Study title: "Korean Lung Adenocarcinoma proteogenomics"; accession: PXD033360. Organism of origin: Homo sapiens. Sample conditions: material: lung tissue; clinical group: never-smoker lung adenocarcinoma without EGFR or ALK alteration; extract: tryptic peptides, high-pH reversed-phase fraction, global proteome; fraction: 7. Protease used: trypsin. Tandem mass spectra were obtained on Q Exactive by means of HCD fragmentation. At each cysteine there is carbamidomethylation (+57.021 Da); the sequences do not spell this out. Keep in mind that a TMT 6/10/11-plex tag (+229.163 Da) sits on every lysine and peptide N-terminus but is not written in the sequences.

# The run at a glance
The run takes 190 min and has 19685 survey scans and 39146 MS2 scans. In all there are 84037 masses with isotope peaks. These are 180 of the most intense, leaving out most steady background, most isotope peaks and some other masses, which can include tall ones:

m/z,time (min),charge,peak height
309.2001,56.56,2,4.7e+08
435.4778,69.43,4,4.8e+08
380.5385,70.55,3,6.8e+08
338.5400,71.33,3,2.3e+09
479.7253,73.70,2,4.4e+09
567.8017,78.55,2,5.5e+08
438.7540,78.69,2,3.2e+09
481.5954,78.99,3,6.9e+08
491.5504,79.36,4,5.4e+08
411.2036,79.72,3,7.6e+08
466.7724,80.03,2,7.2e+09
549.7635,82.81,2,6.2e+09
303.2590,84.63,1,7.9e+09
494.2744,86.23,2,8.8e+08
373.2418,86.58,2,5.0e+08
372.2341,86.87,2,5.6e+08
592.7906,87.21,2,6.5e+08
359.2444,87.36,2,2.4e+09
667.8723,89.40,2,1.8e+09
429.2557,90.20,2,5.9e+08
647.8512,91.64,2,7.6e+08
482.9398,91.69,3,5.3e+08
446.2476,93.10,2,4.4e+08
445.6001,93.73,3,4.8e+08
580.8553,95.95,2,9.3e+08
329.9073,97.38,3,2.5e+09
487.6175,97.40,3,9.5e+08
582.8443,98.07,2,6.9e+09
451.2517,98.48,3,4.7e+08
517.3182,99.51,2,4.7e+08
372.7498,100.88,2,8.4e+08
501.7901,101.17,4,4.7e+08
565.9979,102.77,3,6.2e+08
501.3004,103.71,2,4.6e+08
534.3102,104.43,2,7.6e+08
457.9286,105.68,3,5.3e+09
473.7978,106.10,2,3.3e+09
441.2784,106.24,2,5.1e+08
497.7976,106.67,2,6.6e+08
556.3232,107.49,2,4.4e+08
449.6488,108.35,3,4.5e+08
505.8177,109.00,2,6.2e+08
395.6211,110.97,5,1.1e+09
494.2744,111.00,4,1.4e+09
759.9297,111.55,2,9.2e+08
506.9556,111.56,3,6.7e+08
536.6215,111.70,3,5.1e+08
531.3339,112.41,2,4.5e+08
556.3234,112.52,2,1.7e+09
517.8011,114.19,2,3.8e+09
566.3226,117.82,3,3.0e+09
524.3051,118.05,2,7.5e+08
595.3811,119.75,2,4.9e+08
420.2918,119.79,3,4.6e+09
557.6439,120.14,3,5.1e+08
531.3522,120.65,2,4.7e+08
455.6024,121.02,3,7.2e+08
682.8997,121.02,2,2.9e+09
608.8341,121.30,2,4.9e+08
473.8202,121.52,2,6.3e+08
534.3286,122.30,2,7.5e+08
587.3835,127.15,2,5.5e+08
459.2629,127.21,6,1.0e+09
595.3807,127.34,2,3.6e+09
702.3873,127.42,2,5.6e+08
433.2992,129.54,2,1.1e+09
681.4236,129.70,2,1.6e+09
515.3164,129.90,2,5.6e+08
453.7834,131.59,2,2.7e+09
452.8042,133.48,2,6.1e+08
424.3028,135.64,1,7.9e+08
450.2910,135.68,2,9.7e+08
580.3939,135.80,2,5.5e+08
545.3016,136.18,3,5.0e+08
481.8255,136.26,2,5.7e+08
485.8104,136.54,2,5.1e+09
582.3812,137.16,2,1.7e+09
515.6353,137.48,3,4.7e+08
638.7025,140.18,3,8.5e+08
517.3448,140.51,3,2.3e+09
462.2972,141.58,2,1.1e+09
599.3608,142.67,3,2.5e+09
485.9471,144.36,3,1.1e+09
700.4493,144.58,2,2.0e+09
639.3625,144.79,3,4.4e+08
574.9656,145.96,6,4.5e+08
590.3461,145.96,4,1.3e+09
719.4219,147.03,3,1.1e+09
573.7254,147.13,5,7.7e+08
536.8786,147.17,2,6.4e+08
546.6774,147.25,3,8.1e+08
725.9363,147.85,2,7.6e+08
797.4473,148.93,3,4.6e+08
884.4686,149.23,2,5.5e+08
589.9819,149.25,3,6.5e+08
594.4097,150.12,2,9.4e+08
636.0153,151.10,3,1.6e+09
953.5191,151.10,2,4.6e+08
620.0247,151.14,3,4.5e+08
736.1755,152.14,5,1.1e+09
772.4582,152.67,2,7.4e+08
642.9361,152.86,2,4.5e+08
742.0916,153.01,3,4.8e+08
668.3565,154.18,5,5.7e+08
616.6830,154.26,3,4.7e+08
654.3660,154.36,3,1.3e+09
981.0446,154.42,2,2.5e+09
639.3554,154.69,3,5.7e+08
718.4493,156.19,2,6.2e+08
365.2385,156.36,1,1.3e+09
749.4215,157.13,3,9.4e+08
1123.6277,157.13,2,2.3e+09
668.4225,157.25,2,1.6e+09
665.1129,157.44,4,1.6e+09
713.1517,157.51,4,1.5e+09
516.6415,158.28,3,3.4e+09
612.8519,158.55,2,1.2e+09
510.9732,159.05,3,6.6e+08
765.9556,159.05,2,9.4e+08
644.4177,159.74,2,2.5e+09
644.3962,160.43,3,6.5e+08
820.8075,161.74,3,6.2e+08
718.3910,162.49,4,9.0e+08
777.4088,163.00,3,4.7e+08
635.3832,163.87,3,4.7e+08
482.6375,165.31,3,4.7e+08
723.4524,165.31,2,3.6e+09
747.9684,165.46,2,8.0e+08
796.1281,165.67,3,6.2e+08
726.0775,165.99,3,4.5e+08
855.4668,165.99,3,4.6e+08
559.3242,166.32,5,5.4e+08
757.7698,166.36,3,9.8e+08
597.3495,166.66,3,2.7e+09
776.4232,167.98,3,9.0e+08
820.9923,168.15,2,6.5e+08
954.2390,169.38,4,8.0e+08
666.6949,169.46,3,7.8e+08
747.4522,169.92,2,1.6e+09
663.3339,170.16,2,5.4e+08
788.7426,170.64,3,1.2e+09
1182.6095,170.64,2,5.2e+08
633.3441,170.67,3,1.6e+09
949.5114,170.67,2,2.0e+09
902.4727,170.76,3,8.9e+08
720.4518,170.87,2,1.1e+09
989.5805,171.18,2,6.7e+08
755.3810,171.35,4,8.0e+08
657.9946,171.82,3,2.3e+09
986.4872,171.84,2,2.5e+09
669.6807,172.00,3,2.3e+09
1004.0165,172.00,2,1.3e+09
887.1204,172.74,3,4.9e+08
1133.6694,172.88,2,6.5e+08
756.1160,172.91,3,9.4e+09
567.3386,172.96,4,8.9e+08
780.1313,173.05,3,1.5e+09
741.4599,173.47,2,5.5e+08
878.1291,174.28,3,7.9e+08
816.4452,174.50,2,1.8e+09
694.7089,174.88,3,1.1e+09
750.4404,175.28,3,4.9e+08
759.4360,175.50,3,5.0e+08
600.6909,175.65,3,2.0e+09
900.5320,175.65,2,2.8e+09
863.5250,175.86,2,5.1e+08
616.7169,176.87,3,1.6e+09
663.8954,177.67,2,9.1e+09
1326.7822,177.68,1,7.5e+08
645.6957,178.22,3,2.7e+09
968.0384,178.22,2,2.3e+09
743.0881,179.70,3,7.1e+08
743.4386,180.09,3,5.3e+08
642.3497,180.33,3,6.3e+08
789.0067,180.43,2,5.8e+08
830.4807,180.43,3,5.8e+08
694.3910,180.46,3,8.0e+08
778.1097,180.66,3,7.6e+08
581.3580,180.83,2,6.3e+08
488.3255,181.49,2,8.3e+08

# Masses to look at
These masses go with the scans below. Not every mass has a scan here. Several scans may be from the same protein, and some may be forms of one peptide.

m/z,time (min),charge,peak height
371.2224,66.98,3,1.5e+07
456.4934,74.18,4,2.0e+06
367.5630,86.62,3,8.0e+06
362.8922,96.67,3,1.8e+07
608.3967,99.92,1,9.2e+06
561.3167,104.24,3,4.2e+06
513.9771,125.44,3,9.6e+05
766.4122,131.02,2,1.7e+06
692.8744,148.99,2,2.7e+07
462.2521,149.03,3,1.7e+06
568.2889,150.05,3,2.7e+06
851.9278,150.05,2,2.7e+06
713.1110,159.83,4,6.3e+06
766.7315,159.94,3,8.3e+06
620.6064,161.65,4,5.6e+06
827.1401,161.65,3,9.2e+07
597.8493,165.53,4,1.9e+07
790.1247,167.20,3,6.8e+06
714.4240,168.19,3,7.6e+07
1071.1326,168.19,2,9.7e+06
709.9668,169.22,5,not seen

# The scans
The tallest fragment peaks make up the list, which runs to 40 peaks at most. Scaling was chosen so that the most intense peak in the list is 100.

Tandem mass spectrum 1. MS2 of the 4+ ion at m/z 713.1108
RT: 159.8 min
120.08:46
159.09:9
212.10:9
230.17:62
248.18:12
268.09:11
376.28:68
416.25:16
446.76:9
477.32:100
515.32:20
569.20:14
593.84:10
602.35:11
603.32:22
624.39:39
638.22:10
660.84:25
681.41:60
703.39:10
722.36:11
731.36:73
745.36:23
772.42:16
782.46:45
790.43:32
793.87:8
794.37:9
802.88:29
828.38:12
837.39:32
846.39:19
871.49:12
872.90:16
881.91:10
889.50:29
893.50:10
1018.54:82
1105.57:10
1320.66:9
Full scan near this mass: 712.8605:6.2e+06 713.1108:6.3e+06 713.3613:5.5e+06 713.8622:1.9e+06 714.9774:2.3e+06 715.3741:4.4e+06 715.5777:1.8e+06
Peaks accounted for:
y1 +K	376.28
y2 +T	477.32
y3 +F	624.39
y4 +G	681.41
y5 +T	782.46
b1 +W	416.25
b2 +V	515.32
b3 +S	602.35
b4 +T	703.39
b5 +S	790.43
b6 +V	889.50
b7 +E	1018.54
b8 +S	1105.57
y6-NH3	893.50
y6-H2O++	446.76
b5-H2O	772.42
b6-H2O	871.49
imm(F)	120.08
imm(W)	159.09
tag ion	230.17
ID: WVSTSVESM(ox)DWDSAIQTGFTK 0.90

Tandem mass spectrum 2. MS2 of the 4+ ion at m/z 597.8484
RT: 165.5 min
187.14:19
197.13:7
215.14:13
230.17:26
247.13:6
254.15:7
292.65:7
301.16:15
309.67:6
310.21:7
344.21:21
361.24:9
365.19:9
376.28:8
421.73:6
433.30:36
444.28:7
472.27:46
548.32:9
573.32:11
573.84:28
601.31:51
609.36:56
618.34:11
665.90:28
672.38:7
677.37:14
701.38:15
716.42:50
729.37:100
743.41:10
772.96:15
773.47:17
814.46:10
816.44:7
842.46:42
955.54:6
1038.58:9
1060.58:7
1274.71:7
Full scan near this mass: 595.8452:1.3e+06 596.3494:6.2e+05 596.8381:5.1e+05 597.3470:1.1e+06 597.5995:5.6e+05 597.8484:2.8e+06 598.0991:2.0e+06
Peaks accounted for:
y1 +K	376.28
y2 +G	433.30
y3 +D	548.32
y4 +E	677.37
y8++	573.84
y9++ +A	609.36
y10++ +L	665.90
y11++ +T	716.42
y12++ +L	772.96
b1 +N	344.21
b2 +Q	472.27
b3 +E	601.31
b4 +Q	729.37
b5 +L	842.46
b6 +L	955.54
y5-NH3	816.44
b7-H2O	1038.58
a3	573.32
a4	701.38
a5	814.46
internal LT-CO	187.14
internal LT-H2O	197.13
internal LT	215.14
tag ion	230.17
y12++ M+1	773.47
ID: NQEQLLTLASILREDGK isolated at M+2 0.99

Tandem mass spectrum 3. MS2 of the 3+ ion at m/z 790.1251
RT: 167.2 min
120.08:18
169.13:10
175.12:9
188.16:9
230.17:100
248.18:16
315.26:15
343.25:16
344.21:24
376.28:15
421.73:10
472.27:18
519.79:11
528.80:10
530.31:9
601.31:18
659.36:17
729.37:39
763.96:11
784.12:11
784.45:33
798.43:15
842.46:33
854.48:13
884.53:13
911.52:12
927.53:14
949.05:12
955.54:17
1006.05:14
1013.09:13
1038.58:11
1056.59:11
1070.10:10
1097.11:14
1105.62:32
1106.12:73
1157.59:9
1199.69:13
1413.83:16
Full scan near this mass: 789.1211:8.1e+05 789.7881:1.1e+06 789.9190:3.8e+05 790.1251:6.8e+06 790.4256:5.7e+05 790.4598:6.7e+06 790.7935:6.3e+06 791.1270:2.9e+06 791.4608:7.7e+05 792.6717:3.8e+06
Peaks accounted for:
y1 +K	376.28
y3 +D(-h2o)G	530.31
y4 +E	659.36
y9	1199.69
y11 +TL	1413.83
y12++ +L	763.96
y14++ +QL	884.53
y15++ +E	949.05
y16++ +Q	1013.09
b1 +N	344.21
b2 +Q	472.27
b3 +E	601.31
b4 +Q	729.37
b5 +L	842.46
b6 +L	955.54
b7 +T	1056.59
y5-NH3	798.43
y6-NH3	911.52
b7-H2O	1038.58
precursor-H2O+++	784.12
precursor-NH3+++	784.45
tag ion	230.17
ID: NQEQLLTLASILRED(-h2o)GK 0.80; else NQEQLLTLASILRE(-h2o)DGK 0.05
The fragments leave the site open.

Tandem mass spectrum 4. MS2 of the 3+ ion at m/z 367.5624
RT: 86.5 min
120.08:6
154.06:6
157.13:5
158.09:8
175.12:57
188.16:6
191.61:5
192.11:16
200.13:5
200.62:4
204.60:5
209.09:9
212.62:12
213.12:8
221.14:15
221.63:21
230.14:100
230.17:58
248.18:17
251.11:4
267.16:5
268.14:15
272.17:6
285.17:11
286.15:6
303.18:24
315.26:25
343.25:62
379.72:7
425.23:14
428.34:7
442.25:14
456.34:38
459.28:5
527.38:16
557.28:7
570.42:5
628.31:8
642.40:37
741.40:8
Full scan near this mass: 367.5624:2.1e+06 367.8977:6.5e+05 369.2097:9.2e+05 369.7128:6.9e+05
Peaks accounted for:
y1 +R	175.12
y3 +QR	459.28
y3++	230.14
y4+++ +D	192.11
y6++ +LA	379.72
b1 +L	343.25
b2 +L	456.34
b3 +A	527.38
b4 +D	642.40
y1-NH3	158.09
y3-NH3	442.25
y3-NH3++	221.63
y4-NH3	557.28
y5-NH3	628.31
y6-NH3	741.40
a1	315.26
a2	428.34
internal QR	285.17
tag ion	230.17
ID: LLADQRR 0.65

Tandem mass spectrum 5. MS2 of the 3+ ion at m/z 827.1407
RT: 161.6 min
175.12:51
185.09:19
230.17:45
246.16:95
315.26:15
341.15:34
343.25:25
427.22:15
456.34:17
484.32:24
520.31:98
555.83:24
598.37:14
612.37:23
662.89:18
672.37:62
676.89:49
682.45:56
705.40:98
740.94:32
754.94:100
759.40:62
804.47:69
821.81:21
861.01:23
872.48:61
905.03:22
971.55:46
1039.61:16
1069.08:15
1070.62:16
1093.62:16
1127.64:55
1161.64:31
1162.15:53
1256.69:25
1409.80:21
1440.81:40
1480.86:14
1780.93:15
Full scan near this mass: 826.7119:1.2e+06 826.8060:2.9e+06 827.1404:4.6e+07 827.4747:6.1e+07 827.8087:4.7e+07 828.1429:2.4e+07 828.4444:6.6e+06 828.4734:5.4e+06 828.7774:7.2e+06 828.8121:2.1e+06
Peaks accounted for:
y1 +R	175.12
y2 +A	246.16
y6	672.37
y7 +S	759.40
y8 +L	872.48
y9 +V	971.55
y10 +V	1070.62
y11 +G	1127.64
y12 +E	1256.69
y14 +AL	1440.81
y17 +PQD	1780.93
y20++ +LSR	1069.08
b1 +L	343.25
b2 +L	456.34
b7	1039.61
b7++	520.31
b8++ +A	555.83
b9++ +L	612.37
b10++ +E	676.89
b11 +G	1409.80
b11++	705.40
b12++ +V	754.94
b13++ +V	804.47
b14++ +L	861.01
b4-NH3	682.45
b8-NH3	1093.62
a1	315.26
internal SP	185.09
internal PQD	341.15
internal PSLE	427.22
tag ion	230.17
ID: LLSRPQDALEGVVLSPSLEAR 0.99

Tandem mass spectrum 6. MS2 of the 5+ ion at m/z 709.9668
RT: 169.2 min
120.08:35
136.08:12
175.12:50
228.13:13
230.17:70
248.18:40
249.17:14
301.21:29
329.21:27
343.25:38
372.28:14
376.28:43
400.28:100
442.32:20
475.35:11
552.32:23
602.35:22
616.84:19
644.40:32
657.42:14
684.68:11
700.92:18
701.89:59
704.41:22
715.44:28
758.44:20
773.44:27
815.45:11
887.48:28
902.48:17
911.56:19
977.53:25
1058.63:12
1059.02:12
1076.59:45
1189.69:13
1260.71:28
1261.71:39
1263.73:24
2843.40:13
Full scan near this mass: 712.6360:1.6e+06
Peaks accounted for:
y1 +R	175.12
y5	657.42
y5++	329.21
y9++	552.32
y10++ +E	616.84
y12++ +GL	701.89
y13++ +L	758.44
b1 +A	301.21
b2 +V	400.28
b4 +PF	644.40
b5 +E	773.44
b6 +N	887.48
y7-NH3	902.48
a2	372.28
internal NL	228.13
imm(F)	120.08
tag ion	230.17
ID: AVPFENLNIHCGDAM(ox)DLGLEAIFDQVVRR isolated at M+1 0.85

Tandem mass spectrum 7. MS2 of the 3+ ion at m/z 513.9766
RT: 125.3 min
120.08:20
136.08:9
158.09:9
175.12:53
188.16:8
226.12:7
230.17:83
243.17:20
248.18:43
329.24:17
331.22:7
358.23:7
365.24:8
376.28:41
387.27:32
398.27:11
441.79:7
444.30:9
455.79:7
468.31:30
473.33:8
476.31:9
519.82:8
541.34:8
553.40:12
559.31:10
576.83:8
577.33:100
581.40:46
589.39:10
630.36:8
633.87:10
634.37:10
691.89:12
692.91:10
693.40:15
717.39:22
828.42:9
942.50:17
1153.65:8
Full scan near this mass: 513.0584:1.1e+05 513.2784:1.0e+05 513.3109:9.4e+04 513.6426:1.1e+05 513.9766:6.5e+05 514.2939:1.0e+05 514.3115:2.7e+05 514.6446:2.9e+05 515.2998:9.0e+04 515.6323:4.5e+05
Peaks accounted for:
y1 +R	175.12
y3 +LV	387.27
y6 +AGD	630.36
y7 +S	717.39
y9 +PQ	942.50
b1 +V	329.24
b2++ +R	243.17
b6++	455.79
b8++ +AG	519.82
b9 +D	1153.65
b9++	577.33
b10++ +L	633.87
y1-NH3	158.09
y8-NH3	828.42
b2-NH3	468.31
b3-NH3	581.40
internal PQ	226.12
tag ion	230.17
b10++ M+1	634.37
ID: VRLPQSAGDLVR 0.99

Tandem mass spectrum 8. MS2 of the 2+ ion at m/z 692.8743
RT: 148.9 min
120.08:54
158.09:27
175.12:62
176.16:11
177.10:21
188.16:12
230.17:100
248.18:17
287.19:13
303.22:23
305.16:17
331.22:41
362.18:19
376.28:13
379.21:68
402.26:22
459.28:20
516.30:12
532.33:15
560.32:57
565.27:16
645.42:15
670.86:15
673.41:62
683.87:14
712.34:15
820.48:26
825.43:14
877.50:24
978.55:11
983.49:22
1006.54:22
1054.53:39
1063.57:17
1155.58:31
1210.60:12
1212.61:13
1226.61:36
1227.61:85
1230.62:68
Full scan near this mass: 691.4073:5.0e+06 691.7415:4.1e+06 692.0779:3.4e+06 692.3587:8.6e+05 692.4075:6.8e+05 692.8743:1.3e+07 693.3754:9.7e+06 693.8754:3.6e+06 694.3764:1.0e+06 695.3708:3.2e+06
Peaks accounted for:
y1 +R	175.12
y3 +GF	379.21
y5 +GE	565.27
y6 +F	712.34
y7 +L	825.43
y9 +GT	983.49
y10 +A	1054.53
b1 +T	331.22
b2 +A	402.26
b3 +G	459.28
b4 +T	560.32
b5 +L	673.41
b6 +F	820.48
b7 +G	877.50
b8 +E	1006.54
b9 +G	1063.57
y1-NH3	158.09
y2-NH3	305.16
y3-NH3	362.18
a1	303.22
a4	532.33
a5	645.42
a8	978.55
precursor-H2O++	683.87
imm(F)	120.08
tag ion	230.17
ID: TAGTLFGEGFR 0.99

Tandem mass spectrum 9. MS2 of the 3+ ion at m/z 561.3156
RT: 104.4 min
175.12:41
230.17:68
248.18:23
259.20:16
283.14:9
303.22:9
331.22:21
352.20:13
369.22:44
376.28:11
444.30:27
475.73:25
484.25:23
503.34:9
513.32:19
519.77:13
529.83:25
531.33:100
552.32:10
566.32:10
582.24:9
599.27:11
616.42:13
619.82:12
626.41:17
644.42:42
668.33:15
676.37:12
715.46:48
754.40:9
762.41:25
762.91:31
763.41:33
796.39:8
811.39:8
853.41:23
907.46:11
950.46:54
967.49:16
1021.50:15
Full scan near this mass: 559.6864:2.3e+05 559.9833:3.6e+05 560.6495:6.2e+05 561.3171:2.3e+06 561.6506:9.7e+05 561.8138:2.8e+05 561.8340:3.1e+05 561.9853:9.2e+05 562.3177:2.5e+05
Peaks accounted for:
y1 +R	175.12
y3 +PP	369.22
y8	967.49
y8++	484.25
y9++ +A	519.77
y11++ +SI	619.82
y12++ +L	676.37
b1 +T	331.22
b2 +L	444.30
b3 +S	531.33
b4 +I	644.42
b5 +A	715.46
y3-NH3	352.20
y5-NH3	668.33
y6-NH3	796.39
y7-NH3	853.41
y8-NH3	950.46
y8-NH3++	475.73
y9-NH3	1021.50
b3-H2O	513.32
b4-H2O	626.41
a1	303.22
a3	503.34
a4	616.42
internal PGQ	283.14
internal PGQCR	599.27
tag ion	230.17
ID: TLSIAPGQCRPPR 0.99

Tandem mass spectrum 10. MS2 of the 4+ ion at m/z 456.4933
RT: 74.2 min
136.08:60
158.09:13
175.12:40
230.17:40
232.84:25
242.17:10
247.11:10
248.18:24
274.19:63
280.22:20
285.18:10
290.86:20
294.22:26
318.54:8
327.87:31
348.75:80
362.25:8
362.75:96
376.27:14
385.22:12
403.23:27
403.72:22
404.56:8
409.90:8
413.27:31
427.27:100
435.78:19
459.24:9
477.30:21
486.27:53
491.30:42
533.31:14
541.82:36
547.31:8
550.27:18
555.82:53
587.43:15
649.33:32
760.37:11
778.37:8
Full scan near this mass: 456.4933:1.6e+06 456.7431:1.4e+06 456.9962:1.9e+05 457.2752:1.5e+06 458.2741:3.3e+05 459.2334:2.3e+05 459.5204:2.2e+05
Peaks accounted for:
y1 +R	175.12
y2 +V	274.19
y3 +E	403.23
y4 +M(ox)	550.27
b1 +K	587.43
b1++	294.22
b2++ +H	362.75
b2+++	242.17
b3++ +E	427.27
b3+++	285.18
b4++ +Q	491.30
b4+++	327.87
b5++ +E	555.82
y1-NH3	158.09
y3-H2O	385.22
y4-CH4SO	486.27
y5-CH4SO	649.33
y6-CH4SO	778.37
b5-NH3++	547.31
imm(Y)	136.08
tag ion	230.17
ID: KHEQEYM(ox)EVR 0.99

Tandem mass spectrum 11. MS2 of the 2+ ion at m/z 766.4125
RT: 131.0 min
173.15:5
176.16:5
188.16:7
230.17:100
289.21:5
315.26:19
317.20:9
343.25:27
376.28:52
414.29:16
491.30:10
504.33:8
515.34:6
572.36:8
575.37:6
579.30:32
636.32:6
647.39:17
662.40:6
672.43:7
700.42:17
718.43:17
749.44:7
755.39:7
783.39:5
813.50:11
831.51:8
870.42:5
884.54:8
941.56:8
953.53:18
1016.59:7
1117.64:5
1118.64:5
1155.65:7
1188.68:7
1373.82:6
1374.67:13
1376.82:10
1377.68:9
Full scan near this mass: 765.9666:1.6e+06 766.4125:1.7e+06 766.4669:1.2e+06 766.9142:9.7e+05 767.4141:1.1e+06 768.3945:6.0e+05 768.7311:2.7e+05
Peaks accounted for:
y1 +K	376.28
y2 +Q	504.33
y3 +A	575.37
y4 +S	662.40
y5 +S	749.44
y7 +GF	953.53
b1 +S	317.20
b3 +FD	579.30
b4 +G	636.32
b5 +F	783.39
b6 +S	870.42
a1	289.21
a5	755.39
tag ion	230.17
ID: SFDGFSSAQK 0.99

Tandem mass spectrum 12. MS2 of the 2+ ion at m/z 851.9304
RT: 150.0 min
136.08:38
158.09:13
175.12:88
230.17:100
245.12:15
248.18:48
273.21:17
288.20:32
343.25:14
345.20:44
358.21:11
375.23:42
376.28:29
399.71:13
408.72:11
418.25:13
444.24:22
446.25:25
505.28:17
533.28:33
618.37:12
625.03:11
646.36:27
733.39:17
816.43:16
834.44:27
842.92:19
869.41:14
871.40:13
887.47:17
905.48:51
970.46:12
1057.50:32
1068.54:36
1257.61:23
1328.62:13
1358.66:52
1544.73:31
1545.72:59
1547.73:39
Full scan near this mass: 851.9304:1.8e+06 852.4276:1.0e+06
Peaks accounted for:
y1 +R	175.12
y3 +LS	375.23
y7	869.41
y8 +T	970.46
y9 +S	1057.50
y11 +SI	1257.61
y12 +T	1358.66
b1 +D	345.20
b2 +T	446.25
b3 +S	533.28
b4 +I	646.36
b5 +S	733.39
b6 +T	834.44
b7 +A	905.48
b8 +Y	1068.54
b10 +ME	1328.62
y1-NH3	158.09
y2-NH3	245.12
y3-NH3	358.21
b6-H2O	816.43
b7-H2O	887.47
a2	418.25
a3	505.28
a4	618.37
precursor-H2O++	842.92
imm(Y)	136.08
tag ion	230.17
ID: DTSISTAYMELSR 0.99

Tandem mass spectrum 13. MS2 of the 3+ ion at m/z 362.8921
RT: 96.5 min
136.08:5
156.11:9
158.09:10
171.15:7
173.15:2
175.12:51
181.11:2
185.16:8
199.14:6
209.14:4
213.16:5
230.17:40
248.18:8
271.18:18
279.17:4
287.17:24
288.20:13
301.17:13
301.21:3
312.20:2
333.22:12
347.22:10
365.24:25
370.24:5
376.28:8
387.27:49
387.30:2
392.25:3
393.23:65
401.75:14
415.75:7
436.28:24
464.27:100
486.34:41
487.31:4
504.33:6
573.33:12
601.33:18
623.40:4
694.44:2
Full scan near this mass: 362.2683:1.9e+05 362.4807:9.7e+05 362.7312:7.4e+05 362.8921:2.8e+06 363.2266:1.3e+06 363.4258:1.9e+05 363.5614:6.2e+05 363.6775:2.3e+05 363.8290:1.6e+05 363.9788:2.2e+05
Peaks accounted for:
y1 +R	175.12
y2 +L	288.20
y3 +V	387.27
y4 +V	486.34
y5 +H	623.40
y5++	312.20
y6 +A	694.44
b1 +Y	393.23
b2 +A	464.27
b3 +H	601.33
b3++	301.17
y1-NH3	158.09
y2-NH3	271.18
y3-NH3	370.24
a1	365.24
a2	436.28
a3	573.33
internal VV-CO	171.15
internal VL-CO	185.16
internal VV	199.14
internal VL	213.16
imm(Y)	136.08
tag ion	230.17
ID: YAHVVLR 0.99

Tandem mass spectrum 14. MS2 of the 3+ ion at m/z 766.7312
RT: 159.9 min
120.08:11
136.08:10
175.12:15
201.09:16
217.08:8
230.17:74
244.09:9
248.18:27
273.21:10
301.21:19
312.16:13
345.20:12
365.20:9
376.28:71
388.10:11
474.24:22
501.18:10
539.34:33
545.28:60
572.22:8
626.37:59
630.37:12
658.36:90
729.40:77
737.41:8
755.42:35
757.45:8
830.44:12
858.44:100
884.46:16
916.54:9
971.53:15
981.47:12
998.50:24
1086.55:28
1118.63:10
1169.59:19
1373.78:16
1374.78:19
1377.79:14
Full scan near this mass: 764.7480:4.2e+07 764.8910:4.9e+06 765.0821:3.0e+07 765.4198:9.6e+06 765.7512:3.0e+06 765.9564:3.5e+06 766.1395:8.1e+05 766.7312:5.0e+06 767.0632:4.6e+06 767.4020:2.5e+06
Peaks accounted for:
y1 +K	376.28
y2 +Y	539.34
y3 +S	626.37
y4 +E	755.42
y5 +E	884.46
y6 +N	998.50
b1 +D	345.20
b2 +E	474.24
b3 +A	545.28
b4 +I	658.36
b5 +A	729.40
b6 +E	858.44
b7 +L	971.53
b8 +D	1086.55
y4-H2O	737.41
y6-NH3	981.47
b9-H2O	1169.59
a4	630.37
a6	830.44
internal EA	201.09
internal DT	217.08
internal NE	244.09
imm(Y)	136.08
tag ion	230.17
ID: DEAIAELDTLNEESYK 0.99

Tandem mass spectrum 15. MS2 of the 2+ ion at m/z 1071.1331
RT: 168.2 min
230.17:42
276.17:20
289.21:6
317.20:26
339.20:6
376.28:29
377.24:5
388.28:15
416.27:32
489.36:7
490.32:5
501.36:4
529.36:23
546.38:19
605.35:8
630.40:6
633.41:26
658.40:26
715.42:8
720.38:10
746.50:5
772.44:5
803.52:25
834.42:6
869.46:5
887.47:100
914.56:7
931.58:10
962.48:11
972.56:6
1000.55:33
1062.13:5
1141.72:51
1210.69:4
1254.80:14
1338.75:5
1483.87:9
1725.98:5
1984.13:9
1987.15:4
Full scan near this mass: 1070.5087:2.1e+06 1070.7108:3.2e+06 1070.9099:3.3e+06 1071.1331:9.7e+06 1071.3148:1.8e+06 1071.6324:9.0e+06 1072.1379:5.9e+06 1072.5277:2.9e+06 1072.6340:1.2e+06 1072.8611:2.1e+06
Peaks accounted for:
y1 +K	376.28
y2 +L	489.36
y3 +G	546.38
y4 +S	633.41
y5 +L	746.50
y6 +G	803.52
y7 +Q	931.58
y9 +PL	1141.72
y10 +I	1254.80
y13 +GGD	1483.87
y15 +LE	1725.98
b1 +S	317.20
b2 +V	416.27
b3 +L	529.36
b4 +E	658.40
b5 +G	715.42
b6 +G	772.44
b7 +D	887.47
b8 +I	1000.55
b10 +PL	1210.69
b11 +Q	1338.75
y7-NH3	914.56
b7-H2O	869.46
a1	289.21
a2	388.28
a3	501.36
a4	630.40
a8	972.56
precursor-H2O++	1062.13
internal PLQ	339.20
tag ion	230.17
ID: SVLEGGDIPLQGLSGLK 0.99

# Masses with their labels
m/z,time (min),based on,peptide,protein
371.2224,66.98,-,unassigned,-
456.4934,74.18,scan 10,KHEQEYM(ox)EVR,TMED2
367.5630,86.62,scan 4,LLADQRR (uncertain),"SORBS1, if the peptide is right"
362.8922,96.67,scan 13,YAHVVLR,RPS18
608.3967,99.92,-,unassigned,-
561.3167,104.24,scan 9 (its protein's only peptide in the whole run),TLSIAPGQCRPPR,FNDC3B (rests on one peptide)
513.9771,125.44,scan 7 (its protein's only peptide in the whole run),VRLPQSAGDLVR,NTAN1 (rests on one peptide)
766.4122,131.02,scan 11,SFDGFSSAQK,HEBP2
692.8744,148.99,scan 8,TAGTLFGEGFR,ATAD3A (or a close relative)
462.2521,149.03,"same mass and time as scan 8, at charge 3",TAGTLFGEGFR,ATAD3A (or a close relative)
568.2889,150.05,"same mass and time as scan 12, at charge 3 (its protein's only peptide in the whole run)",DTSISTAYMELSR,IGHV1-2 (rests on one peptide)
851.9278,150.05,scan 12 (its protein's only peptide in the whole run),DTSISTAYMELSR,IGHV1-2 (rests on one peptide)
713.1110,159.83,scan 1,WVSTSVESM(ox)DWDSAIQTGFTK,HEBP2
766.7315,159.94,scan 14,DEAIAELDTLNEESYK,YWHAB
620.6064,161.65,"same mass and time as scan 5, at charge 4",LLSRPQDALEGVVLSPSLEAR,ATAD3A
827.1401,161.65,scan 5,LLSRPQDALEGVVLSPSLEAR,ATAD3A
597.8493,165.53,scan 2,NQEQLLTLASILREDGK isolated at M+2,HEBP2
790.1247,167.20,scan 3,NQEQLLTLASILRED(-h2o)GK (site uncertain),HEBP2
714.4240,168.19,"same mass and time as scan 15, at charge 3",SVLEGGDIPLQGLSGLK,SORBS1
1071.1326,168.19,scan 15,SVLEGGDIPLQGLSGLK,SORBS1
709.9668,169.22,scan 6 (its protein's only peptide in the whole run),AVPFENLNIHCGDAM(ox)DLGLEAIFDQVVRR isolated at M+1,NAT1 (rests on one peptide)

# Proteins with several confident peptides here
- Scans 1, 2, 3 and 11: 3 peptides of Heme-binding protein 2 (HEBP2, Q9Y5Z4). These scans cover residues 48-68 and 141-167 of its 205 residues.
- Scans 5 and 8: 2 peptides of ATPase family AAA domain-containing protein 3A (ATAD3A, Q9NVI7). These scans cover residues 228-238 and 307-327 of its 586 residues. 1 of the peptides could also come from a close relative.